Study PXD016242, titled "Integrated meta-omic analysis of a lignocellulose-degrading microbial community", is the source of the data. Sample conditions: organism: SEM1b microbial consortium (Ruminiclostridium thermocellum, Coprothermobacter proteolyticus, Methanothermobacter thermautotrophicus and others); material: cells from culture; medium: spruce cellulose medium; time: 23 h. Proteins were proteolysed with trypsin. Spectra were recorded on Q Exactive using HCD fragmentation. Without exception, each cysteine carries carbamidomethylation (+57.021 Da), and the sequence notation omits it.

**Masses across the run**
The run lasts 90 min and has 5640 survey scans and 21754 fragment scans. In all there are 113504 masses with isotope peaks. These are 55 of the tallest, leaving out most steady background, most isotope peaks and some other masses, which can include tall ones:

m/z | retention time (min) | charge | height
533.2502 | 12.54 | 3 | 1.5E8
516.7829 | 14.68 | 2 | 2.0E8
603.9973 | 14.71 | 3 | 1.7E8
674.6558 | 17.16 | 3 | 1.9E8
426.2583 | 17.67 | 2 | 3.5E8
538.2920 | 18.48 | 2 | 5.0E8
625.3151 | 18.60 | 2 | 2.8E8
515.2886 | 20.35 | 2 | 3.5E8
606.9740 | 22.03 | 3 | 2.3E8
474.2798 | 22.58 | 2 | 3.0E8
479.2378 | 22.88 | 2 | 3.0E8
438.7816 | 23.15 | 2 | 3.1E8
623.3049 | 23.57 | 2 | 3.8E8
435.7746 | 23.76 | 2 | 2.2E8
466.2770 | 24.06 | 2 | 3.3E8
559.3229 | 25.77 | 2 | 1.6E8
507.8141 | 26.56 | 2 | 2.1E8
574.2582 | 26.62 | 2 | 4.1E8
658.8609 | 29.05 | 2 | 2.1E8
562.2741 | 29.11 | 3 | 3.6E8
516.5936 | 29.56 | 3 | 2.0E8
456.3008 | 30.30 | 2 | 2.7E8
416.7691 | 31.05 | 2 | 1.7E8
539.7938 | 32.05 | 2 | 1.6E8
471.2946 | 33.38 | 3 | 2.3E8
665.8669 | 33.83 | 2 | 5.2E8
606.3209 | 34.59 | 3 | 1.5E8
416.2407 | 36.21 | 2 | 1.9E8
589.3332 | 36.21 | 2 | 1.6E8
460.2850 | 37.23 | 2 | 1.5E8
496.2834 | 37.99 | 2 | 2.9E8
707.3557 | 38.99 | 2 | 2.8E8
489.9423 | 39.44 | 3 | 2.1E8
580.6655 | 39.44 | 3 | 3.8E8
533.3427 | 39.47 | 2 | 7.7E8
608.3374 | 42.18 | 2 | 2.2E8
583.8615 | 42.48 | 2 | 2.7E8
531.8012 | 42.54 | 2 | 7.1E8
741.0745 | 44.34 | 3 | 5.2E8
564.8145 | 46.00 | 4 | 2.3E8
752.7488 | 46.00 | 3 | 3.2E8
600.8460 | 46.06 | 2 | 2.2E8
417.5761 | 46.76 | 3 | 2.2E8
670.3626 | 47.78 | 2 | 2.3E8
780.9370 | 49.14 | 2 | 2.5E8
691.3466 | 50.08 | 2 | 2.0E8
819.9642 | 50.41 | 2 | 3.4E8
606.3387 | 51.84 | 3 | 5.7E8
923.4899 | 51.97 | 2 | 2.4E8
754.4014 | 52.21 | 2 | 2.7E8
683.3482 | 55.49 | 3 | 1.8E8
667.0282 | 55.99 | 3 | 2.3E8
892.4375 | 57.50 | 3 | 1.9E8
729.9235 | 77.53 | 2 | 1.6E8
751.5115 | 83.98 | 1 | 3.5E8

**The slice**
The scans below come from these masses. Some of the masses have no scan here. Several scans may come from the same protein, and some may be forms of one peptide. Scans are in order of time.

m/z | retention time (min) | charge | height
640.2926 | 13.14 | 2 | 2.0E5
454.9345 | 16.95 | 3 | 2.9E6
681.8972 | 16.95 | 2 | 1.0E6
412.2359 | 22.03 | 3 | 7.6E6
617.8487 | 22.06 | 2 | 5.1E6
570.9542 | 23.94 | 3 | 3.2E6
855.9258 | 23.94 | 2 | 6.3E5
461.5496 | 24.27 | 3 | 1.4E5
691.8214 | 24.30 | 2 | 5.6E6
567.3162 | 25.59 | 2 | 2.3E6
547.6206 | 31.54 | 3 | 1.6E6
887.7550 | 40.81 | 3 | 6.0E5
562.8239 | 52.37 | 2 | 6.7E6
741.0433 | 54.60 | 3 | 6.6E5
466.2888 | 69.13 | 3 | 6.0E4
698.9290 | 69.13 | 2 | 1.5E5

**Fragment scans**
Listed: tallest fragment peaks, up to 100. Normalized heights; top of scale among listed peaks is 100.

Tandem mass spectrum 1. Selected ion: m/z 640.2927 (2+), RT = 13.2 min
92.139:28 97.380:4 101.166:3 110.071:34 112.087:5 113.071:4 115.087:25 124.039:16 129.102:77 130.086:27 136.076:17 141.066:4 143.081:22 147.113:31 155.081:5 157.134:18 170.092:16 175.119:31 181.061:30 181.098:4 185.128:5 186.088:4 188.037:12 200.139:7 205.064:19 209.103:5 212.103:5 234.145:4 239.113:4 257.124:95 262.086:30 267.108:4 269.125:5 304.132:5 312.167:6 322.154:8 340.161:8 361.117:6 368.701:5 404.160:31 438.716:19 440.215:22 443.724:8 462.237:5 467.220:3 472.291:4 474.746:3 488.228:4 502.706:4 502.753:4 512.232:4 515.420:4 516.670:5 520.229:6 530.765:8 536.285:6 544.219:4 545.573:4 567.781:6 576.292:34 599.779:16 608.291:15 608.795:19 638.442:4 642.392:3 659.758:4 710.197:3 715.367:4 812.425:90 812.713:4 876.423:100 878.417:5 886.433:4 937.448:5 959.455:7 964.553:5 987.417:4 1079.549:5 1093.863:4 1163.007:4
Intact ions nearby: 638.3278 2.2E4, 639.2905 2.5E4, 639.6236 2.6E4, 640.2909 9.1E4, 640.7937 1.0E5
Ranked matches: {"AANM[Oxidation]PNETIM[Oxidation]R": 0.95}
Fragment assignments: Imm-R-NH3 (112.087), a2 (115.087), b2 (143.081), y1 (175.119), b3-H2O (239.113), b3 (257.124), y2 (322.154), b4-CH4SO (340.161), b4 (404.160), y7^2 (438.716), y4-CH4SO (472.291), y8^2 (512.232), y4 (536.285), precursor-CH4SO^2 (608.291), precursor-CH4SO^2 iso1 (608.795), y7-CH4SO (812.425), y7 (876.423), y8-CH4SO (959.455)

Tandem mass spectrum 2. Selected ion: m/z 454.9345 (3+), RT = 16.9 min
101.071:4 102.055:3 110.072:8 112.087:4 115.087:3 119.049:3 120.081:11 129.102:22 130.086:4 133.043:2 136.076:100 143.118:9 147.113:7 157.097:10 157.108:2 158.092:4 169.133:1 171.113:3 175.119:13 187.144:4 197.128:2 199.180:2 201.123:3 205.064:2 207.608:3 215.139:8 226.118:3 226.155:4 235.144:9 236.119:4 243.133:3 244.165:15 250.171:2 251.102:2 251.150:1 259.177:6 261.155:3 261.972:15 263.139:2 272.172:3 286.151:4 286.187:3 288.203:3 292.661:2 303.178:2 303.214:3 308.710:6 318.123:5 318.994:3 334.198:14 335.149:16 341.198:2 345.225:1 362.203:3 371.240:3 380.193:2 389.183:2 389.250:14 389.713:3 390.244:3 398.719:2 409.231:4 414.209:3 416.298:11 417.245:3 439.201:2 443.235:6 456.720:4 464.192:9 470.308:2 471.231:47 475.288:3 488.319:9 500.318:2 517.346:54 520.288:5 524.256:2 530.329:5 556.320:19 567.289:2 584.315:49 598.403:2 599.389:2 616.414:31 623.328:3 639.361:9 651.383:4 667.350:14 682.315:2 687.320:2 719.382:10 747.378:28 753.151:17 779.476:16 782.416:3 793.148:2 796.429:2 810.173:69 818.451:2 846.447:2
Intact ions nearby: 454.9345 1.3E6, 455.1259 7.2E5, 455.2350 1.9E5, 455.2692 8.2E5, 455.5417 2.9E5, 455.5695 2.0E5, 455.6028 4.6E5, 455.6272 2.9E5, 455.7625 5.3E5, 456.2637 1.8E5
Ranked matches: {"REQGLYVTIRK": 0.99}
Fragment assignments: Imm-Q (101.071), Imm-E (102.055), Imm-R-NH3 (112.087), y1-H2O (129.102), y1-NH3 (130.086), Imm-Y (136.076), int. GL-CO (143.118), y1 (147.113), int. GL (171.113), int. TI-CO (187.144), int. TI-H2O (197.128), int. VT (201.123), b3^2 (207.608), int. TI (215.139), int. YV-CO (235.144), b4^2 (236.119), y4-H2O^2 (250.171), y4^2 (259.177), int. YV (263.139), b2 (286.151), y2-NH3 (286.187), b5^2 (292.661), y2 (303.214), y5^2 (308.710), int. TIR (371.240), y6^2 (390.244), b3 (414.209), y3 (416.298), a4 (443.235), int. VTIR (470.308), b4 (471.231), y4-NH3 (500.318), y4 (517.346), a5 (556.320), b5-NH3 (567.289), b5 (584.315), y5-H2O (598.403), y5-NH3 (599.389), y5 (616.414), a6 (719.382), b6 (747.378), y6 (779.476), a7 (818.451), b7 (846.447)

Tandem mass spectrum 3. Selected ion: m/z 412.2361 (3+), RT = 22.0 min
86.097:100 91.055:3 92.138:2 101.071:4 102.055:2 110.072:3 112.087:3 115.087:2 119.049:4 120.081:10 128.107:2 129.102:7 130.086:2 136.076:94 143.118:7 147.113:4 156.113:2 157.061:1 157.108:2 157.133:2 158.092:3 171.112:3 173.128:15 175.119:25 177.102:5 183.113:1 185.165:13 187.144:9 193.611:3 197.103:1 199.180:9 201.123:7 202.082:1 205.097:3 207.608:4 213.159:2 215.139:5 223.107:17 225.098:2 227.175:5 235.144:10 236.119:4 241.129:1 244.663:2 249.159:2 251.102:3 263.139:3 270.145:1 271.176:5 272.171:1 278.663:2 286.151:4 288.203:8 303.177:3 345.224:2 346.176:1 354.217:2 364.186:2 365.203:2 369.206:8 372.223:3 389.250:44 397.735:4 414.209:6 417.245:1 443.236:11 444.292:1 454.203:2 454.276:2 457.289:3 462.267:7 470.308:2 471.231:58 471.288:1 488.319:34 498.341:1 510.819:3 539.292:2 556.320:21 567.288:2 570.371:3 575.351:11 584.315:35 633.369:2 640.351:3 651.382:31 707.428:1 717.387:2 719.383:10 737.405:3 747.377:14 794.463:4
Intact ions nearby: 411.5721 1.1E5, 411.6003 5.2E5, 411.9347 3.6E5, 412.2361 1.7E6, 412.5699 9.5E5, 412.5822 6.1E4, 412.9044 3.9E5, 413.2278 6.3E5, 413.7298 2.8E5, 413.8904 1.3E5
Relative to scan 2, the neutral mass is about 128.10 Da lighter. The peaks in common include that scan's b2, b3, b3^2, b4, b4^2, b5 and b6. Shifted by that mass, divided by the ion's charge: that scan's y2 to 175.119 (y1 here), y3 to 288.203 (y2 here), y4 to 389.250 (y3 here), y5 to 488.319 (y4 here), y5^2 to 244.663 (y4^2 here).
Ranked matches: {"REQGLYVTIR": 0.99}
Fragment assignments: Imm-L/I (86.097), Imm-Q (101.071), Imm-E (102.055), Imm-R-NH3 (112.087), Imm-Y (136.076), int. GL-CO (143.118), y1-H2O (157.108), y1-NH3 (158.092), int. GL (171.112), int. VT-CO (173.128), y1 (175.119), int. VT-H2O (183.113), int. TI-CO (187.144), int. VT (201.123), b3^2 (207.608), int. TI (215.139), int. YV-CO (235.144), b4^2 (236.119), y4^2 (244.663), int. YV (263.139), y2-NH3 (271.176), b2 (286.151), y2 (288.203), int. YVT-H2O (346.176), int. YVT (364.186), y3-NH3 (372.223), y3 (389.250), b3 (414.209), a4 (443.236), b4-NH3 (454.203), y4-H2O (470.308), b4 (471.231), y4-NH3 (471.288), y4 (488.319), a5 (556.320), b5-NH3 (567.288), b5 (584.315), y5-H2O (633.369), y5 (651.382), a6 (719.383), b6 (747.377)
Likely co-fragmented peptide: VILISHLGRPK (3+, m/z 411.60): y1 (147.113), b2 (213.159), y4 (457.289), y5 (570.371), y6 (707.428), y7 (794.463)

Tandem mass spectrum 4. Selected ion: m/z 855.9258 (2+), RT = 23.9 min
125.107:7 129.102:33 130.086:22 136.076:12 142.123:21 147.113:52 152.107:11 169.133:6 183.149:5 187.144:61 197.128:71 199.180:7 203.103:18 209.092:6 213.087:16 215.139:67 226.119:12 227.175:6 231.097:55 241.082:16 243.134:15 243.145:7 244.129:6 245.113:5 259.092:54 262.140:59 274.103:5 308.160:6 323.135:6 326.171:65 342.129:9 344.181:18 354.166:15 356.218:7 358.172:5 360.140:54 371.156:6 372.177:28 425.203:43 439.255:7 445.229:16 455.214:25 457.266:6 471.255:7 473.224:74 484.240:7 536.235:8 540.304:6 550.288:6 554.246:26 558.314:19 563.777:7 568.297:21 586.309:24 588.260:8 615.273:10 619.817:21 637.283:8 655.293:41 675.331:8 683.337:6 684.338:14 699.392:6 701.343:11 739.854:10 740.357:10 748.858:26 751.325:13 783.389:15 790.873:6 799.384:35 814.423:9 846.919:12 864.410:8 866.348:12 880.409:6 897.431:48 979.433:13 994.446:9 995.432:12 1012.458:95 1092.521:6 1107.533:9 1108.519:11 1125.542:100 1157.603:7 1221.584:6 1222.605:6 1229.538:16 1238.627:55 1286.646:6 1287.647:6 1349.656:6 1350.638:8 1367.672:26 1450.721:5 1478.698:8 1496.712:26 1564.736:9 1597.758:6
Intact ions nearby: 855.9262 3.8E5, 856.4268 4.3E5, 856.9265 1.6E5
Ranked matches: {"LTEELLDNKTEYDK": 0.99}
Fragment assignments: y1-H2O (129.102), y1-NH3 (130.086), Imm-Y (136.076), y1 (147.113), a2 (187.144), b2-H2O (197.128), int. LL-CO (199.180), int. TE-CO (203.103), int. TE-H2O (213.087), b2 (215.139), int. LL (227.175), int. TE (231.097), int. EE-H2O (241.082), int. EL (243.134), int. NK (243.145), y2-H2O (244.129), y2-NH3 (245.113), int. EE (259.092), y2 (262.140), b3-H2O (326.171), int. TEE-H2O (342.129), b3 (344.181), int. EEL-H2O (354.166), int. ELL (356.218), int. DNK (358.172), int. TEE (360.140), int. EEL (372.177), y3 (425.203), a4 (445.229), b4-H2O (455.214), int. LDNK (471.255), b4 (473.224), y4-H2O (536.235), y4 (554.246), a5 (558.314), b5-H2O (568.297), b5 (586.309), y10^2 (619.817), y5-H2O (637.283), y5 (655.293), y11-H2O^2 (675.331), y11^2 (684.338), b6 (699.392), y12-H2O^2 (739.854), y12-H2O^2 iso1 (740.357), y12^2 (748.858), y6 (783.389), y13-NH3^2 (790.873), y13^2 (799.384), b7 (814.423), precursor-H2O^2 (846.919), y7-NH3 (880.409), y7 (897.431), y8-H2O (994.446), y8-NH3 (995.432), y8 (1012.458), y9-H2O (1107.533), y9-NH3 (1108.519), y9 (1125.542), b10 (1157.603), y10 (1238.627), b11 (1286.646), b11 iso1 (1287.647), y11-H2O (1349.656), y11-NH3 (1350.638), y11 (1367.672), y12-H2O (1478.698), y12 (1496.712), b13 (1564.736), y13 (1597.758)

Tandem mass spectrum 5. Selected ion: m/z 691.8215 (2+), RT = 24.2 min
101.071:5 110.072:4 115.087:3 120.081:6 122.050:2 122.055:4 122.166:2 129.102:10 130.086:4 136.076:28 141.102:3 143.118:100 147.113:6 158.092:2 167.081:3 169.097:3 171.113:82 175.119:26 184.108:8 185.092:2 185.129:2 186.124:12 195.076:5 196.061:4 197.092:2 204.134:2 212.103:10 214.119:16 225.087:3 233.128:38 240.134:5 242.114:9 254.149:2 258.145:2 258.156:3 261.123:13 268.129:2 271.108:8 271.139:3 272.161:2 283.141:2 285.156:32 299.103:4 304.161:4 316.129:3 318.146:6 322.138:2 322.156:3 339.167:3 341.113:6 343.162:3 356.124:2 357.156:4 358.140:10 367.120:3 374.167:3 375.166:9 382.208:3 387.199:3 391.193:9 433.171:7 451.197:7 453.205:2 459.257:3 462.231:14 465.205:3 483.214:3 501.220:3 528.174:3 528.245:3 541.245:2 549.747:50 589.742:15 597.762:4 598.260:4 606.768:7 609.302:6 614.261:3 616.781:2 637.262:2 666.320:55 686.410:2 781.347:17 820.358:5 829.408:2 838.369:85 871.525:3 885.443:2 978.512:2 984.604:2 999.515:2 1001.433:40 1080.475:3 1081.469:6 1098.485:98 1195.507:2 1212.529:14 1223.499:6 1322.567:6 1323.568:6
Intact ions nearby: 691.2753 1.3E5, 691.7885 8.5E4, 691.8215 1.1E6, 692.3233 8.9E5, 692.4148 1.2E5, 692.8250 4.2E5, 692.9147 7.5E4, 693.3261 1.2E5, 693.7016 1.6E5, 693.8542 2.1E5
Ranked matches: {"AVNPYGDGFASER": 0.99}
Fragment assignments: Imm-F (120.081), Imm-Y (136.076), a2 (143.118), y1-NH3 (158.092), b2 (171.113), y1 (175.119), int. NP-CO (184.108), int. VN-CO (186.124), int. NP (212.103), int. VN (214.119), int. PY-CO (233.128), int. PY (261.123), b3-NH3 (268.129), b3 (285.156), y2 (304.161), int. PYG (318.146), y3-NH3 (374.167), int. NPY (375.166), b4 (382.208), y3 (391.193), int. PYGD (433.171), y4 (462.231), y9^2 (501.220), b5-NH3 (528.245), y10^2 (549.747), y11-H2O^2 (597.762), y11-NH3^2 (598.260), y11^2 (606.768), y5 (609.302), int. PYGDGF (637.262), y6 (666.320), y7 (781.347), y8-H2O (820.358), y8 (838.369), y9 (1001.433), y10-H2O (1080.475), y10 (1098.485), y11-NH3 (1195.507), y11 (1212.529)

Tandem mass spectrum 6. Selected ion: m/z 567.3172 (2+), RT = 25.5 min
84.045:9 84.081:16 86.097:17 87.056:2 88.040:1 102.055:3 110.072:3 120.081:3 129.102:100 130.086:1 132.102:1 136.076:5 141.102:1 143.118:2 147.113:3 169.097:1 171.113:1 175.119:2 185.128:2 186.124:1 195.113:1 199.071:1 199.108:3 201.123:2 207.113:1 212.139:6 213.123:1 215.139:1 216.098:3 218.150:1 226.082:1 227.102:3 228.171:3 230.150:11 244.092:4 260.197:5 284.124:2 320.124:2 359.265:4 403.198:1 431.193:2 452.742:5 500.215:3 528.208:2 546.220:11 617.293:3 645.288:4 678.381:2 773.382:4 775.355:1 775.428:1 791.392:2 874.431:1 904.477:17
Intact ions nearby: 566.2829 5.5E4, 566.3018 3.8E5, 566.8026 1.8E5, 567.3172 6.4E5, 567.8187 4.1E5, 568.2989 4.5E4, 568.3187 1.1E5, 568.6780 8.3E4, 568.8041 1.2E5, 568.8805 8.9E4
Ranked matches: {"TKPEGFDVKI": 0.99}
Fragment assignments: Imm-E-H2O (84.045), Imm-K-NH3 (84.081), Imm-L/I (86.097), Imm-D (88.040), Imm-E (102.055), Imm-F (120.081), y1 (132.102), b2-H2O (212.139), b2-NH3 (213.123), b2 (230.150), y2 (260.197), int. PEG (284.124), int. GFD (320.124), y3 (359.265), int. PEGF (431.193), y8^2 (452.742), int. PEGFD (546.220), int. PEGFDV (645.288), y6 (678.381), b7 (775.355), b8 (874.431), y8 (904.477)

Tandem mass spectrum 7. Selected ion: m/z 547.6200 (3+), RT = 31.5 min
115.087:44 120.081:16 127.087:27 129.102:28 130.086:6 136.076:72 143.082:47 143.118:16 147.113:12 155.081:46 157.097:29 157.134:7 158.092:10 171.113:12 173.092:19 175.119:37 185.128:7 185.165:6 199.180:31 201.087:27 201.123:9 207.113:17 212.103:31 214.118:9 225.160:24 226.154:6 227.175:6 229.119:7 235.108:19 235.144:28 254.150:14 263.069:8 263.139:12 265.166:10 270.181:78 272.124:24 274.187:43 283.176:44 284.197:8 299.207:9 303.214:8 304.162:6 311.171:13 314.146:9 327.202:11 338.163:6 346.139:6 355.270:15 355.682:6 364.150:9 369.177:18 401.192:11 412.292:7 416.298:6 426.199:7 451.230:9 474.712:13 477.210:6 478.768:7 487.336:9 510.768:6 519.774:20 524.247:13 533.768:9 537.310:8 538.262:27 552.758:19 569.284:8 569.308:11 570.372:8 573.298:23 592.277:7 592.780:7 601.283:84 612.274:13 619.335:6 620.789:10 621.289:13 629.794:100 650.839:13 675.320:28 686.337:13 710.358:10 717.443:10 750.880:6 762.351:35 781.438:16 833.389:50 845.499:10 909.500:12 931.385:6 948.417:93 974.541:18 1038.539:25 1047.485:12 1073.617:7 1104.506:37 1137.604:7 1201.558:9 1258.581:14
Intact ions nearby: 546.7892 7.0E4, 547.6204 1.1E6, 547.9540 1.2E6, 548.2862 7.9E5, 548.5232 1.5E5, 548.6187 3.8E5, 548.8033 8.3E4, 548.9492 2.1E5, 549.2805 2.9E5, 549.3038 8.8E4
Ranked matches: {"VGLIGPGVDASHSFER": 0.99}
Fragment assignments: Imm-F (120.081), int. GP-CO (127.087), a2 (129.102), int. GL-CO (143.118), int. GP (155.081), b2 (157.097), y1-NH3 (158.092), int. GL (171.113), y1 (175.119), int. LI-CO (199.180), int. SF-CO (207.113), int. GPG (212.103), int. LI (227.175), int. SF (235.108), int. PGV (254.150), b3 (270.181), int. GLI (284.197), y2 (304.162), int. GPGV (311.171), y5^2 (338.163), int. SFE-H2O (346.139), int. SFE (364.150), int. PGVD (369.177), y3 (451.230), y8^2 (474.712), y9^2 (524.247), y4 (538.262), y10^2 (552.758), y11-H2O^2 (592.277), y11-H2O^2 iso1 (592.780), y11^2 (601.283), y12-H2O^2 (620.789), y12-H2O^2 iso1 (621.289), y12^2 (629.794), y5 (675.320), y13^2 (686.337), y6 (762.351), y7 (833.389), y8-NH3 (931.385), y8 (948.417), y9 (1047.485), y10 (1104.506), y11 (1201.558), y12 (1258.581)
Likely co-fragmented peptide: AAEAYVEQFM[Oxidation]ALRK (3+, m/z 548.28): b2 (143.082), y1 (147.113), b3 (272.124), y2 (303.214), y3 (416.298), y4 (487.336), y6 (781.438), y7 (909.500), y8 (1038.539), y9 (1137.604)

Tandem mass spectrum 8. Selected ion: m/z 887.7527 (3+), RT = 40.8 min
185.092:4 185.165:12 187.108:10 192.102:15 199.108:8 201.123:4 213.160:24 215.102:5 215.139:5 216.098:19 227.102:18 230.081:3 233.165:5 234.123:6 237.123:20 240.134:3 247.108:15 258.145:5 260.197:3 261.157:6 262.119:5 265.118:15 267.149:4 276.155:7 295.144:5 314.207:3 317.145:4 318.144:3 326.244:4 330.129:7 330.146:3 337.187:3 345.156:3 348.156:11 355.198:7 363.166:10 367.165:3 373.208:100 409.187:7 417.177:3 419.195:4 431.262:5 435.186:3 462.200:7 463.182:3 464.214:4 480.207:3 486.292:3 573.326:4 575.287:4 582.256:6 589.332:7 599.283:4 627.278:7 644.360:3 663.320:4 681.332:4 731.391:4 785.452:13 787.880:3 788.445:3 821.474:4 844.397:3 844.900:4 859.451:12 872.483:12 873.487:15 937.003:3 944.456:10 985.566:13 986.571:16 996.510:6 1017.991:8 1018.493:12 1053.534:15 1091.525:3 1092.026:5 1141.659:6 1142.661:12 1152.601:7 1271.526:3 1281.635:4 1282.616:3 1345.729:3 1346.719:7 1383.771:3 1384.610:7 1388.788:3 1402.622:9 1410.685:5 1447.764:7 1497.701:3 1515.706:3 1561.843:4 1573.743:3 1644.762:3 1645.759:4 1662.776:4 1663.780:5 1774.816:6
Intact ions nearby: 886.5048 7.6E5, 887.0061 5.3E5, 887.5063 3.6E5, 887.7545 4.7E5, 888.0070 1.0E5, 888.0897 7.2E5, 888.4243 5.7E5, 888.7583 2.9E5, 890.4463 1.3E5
Ranked matches: unassigned

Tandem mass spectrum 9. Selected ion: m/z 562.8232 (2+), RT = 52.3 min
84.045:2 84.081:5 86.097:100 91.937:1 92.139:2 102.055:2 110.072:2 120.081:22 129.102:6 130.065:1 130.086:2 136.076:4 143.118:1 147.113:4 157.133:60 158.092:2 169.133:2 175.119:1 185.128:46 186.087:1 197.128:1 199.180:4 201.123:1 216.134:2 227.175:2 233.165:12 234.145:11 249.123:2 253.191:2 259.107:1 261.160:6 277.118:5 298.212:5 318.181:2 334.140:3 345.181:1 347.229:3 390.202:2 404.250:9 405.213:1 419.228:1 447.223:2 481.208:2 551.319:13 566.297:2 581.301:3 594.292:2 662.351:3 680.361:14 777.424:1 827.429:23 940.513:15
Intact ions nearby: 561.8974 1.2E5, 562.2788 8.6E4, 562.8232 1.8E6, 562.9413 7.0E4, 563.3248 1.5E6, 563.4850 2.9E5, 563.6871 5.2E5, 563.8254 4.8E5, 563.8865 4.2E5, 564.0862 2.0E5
Ranked matches: {"ALLFEFGLSK": 0.99}
Fragment assignments: Imm-E-H2O (84.045), Imm-K-NH3 (84.081), Imm-L/I (86.097), Imm-E (102.055), Imm-F (120.081), y1-H2O (129.102), y1-NH3 (130.086), y1 (147.113), a2 (157.133), b2 (185.128), int. LL-CO (199.180), int. LS (201.123), y2-H2O (216.134), int. LL (227.175), int. LF-CO (233.165), y2 (234.145), int. FE-CO (249.123), int. FE-H2O (259.107), int. LF (261.160), int. FE (277.118), b3 (298.212), int. FGL (318.181), int. EFG (334.140), y3 (347.229), int. LFE (390.202), y4 (404.250), y7-H2O^2 (405.213), int. EFGL (447.223), int. FEFG (481.208), y5 (551.319), y6-H2O (662.351), y6 (680.361), y7 (827.429), y8 (940.513)

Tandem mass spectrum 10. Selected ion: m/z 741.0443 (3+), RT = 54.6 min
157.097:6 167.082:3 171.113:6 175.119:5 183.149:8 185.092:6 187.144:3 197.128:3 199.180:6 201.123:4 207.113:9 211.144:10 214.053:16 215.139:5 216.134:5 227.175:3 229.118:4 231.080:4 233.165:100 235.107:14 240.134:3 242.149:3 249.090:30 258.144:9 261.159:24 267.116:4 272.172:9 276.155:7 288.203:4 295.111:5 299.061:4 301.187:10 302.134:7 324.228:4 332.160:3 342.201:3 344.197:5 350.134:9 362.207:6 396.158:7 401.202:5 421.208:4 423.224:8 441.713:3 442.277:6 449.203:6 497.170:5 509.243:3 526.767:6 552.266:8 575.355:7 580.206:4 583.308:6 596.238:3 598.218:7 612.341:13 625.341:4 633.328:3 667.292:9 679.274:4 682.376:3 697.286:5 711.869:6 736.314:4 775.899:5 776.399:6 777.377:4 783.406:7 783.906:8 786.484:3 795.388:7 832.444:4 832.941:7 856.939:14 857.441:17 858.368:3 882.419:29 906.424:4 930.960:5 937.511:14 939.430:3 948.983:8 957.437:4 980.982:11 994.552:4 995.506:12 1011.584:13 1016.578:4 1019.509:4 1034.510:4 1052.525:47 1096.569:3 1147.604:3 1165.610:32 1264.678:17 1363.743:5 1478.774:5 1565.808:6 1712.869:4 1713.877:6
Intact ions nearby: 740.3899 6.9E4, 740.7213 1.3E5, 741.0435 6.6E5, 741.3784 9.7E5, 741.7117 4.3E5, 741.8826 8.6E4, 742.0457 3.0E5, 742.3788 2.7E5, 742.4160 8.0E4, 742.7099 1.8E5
Ranked matches: {"FITM[Oxidation]FSDVVLGISKDEFEK": 0.99}
Fragment assignments: int. LG (171.113), int. IT-CO (187.144), int. IT-H2O (197.128), int. IS (201.123), int. FS-CO (207.113), int. IT (215.139), int. SK (216.134), int. TM[Oxidation]-H2O (231.080), a2 (233.165), int. FS (235.107), int. TM[Oxidation] (249.090), y2-H2O (258.144), b2 (261.159), int. M[Oxidation]F-CO (267.116), y2 (276.155), int. M[Oxidation]F (295.111), int. SDV (302.134), b3-H2O (344.197), int. FSD (350.134), b3 (362.207), int. TM[Oxidation]F (396.158), int. SDVV (401.202), y3 (423.224), y7^2 (441.713), int. FSDV (449.203), int. M[Oxidation]FSD (497.170), b4 (509.243), y9^2 (526.767), y4 (552.266), y10^2 (583.308), y5 (667.292), y12^2 (682.376), y6-H2O (777.377), y14^2 (783.406), y14^2 iso1 (783.906), y6 (795.388), y15^2 (856.939), y15^2 iso1 (857.441), b7 (858.368), y7 (882.419), b8-H2O (939.430), y17-CH4SO^2 (948.983), b8 (957.437), y17^2 (980.982), y8 (995.506), y9-H2O (1034.510), y9 (1052.525), y10-H2O (1147.604), y10 (1165.610), y11 (1264.678), y12 (1363.743), y13 (1478.774), y14 (1565.808), y15 (1712.869), y15 iso1 (1713.877)

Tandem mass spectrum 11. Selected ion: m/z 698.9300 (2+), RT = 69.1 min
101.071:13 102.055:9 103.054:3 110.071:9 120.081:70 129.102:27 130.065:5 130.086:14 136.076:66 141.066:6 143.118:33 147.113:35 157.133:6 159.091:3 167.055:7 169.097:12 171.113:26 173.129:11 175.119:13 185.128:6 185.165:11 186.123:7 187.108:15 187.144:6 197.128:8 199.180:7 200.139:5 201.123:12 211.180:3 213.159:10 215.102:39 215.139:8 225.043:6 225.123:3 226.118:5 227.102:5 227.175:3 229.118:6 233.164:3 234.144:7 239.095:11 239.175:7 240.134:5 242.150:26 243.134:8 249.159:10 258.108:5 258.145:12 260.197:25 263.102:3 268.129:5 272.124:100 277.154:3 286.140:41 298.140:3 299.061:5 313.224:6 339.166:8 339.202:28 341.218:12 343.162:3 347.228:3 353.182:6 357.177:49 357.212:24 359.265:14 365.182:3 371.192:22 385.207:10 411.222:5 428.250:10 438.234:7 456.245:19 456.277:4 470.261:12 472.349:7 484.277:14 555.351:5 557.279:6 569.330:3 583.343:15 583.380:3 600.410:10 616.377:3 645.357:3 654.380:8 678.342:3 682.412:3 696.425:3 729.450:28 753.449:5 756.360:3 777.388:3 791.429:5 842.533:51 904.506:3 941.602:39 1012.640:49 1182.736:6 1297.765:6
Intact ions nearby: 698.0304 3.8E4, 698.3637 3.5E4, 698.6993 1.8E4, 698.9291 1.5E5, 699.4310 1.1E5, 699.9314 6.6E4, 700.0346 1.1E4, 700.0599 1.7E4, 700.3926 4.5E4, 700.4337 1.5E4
Ranked matches: {"VDGLAVLEQLVLK": 0.90}
Fragment assignments: Imm-Q (101.071), Imm-E (102.055), y1-H2O (129.102), y1-NH3 (130.086), y1 (147.113), a2 (187.108), b2 (215.102), int. GLA (242.150), y2 (260.197), b3 (272.124), int. DGL (286.140), int. QLV (341.218), int. LEQ-H2O (353.182), int. DGLA (357.177), a4 (357.212), y3 (359.265), int. LEQ (371.192), b4 (385.207), a5 (428.250), b5-H2O (438.234), b5 (456.245), int. VLEQ (470.261), y4 (472.349), int. LEQL (484.277), y5-NH3 (583.380), y5 (600.410), y6 (729.450), y7 (842.533), y8 (941.602), y9 (1012.640), y11 (1182.736), y12 (1297.765)

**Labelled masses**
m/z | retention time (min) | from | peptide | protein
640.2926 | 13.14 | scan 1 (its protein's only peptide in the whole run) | AANM[Oxidation]PNETIM[Oxidation]R | Cthe_2075 (rests on one peptide)
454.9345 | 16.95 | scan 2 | REQGLYVTIRK | COPRO5265_1289
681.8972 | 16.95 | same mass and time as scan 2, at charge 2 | REQGLYVTIRK | COPRO5265_1289
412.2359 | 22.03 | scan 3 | REQGLYVTIR | COPRO5265_1289
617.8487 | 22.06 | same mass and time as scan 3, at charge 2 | REQGLYVTIR | COPRO5265_1289
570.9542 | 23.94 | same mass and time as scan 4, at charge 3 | LTEELLDNKTEYDK | UDP-N-acetylglucosamine 2-epimerase (non-hydrolyzing) (A3DIM2)
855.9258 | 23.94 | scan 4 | LTEELLDNKTEYDK | UDP-N-acetylglucosamine 2-epimerase (non-hydrolyzing) (A3DIM2)
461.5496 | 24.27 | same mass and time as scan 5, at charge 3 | AVNPYGDGFASER | UDP-N-acetylglucosamine 2-epimerase (non-hydrolyzing) (A3DIM2)
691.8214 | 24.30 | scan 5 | AVNPYGDGFASER | UDP-N-acetylglucosamine 2-epimerase (non-hydrolyzing) (A3DIM2)
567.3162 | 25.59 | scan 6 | TKPEGFDVKI | UDP-N-acetylglucosamine 2-epimerase (non-hydrolyzing) (A3DIM2)
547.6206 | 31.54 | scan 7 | VGLIGPGVDASHSFER | Putative aminopeptidase FrvX (A0A1H2UUZ4)
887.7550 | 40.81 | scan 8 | not assigned | -
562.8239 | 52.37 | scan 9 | ALLFEFGLSK | UDP-N-acetylglucosamine 2-epimerase (non-hydrolyzing) (A3DIM2)
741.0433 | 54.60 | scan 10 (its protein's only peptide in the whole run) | FITM[Oxidation]FSDVVLGISKDEFEK | ppdK (rests on one peptide)
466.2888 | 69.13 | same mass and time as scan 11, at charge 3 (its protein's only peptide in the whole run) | VDGLAVLEQLVLK | DNA-binding transcriptional regulator NtrC (B5Y7I9) (rests on one peptide)
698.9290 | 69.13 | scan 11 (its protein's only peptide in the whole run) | VDGLAVLEQLVLK | DNA-binding transcriptional regulator NtrC (B5Y7I9) (rests on one peptide)

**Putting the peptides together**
- Scans 2 and 3: 2 peptides of 8-amino-7-oxononanoate synthase (COPRO5265_1289, B5Y9Z4, Coprothermobacter proteolyticus). These scans cover residues 14-24 of its 393 residues.
- Scans 4, 5, 6 and 9: 4 peptides of UDP-N-acetylglucosamine 2-epimerase (non-hydrolyzing) (Cthe_2601, A3DIM2, Acetivibrio thermocellus). These scans cover residues 332-345, 349-361 and 365-384 of its 384 residues.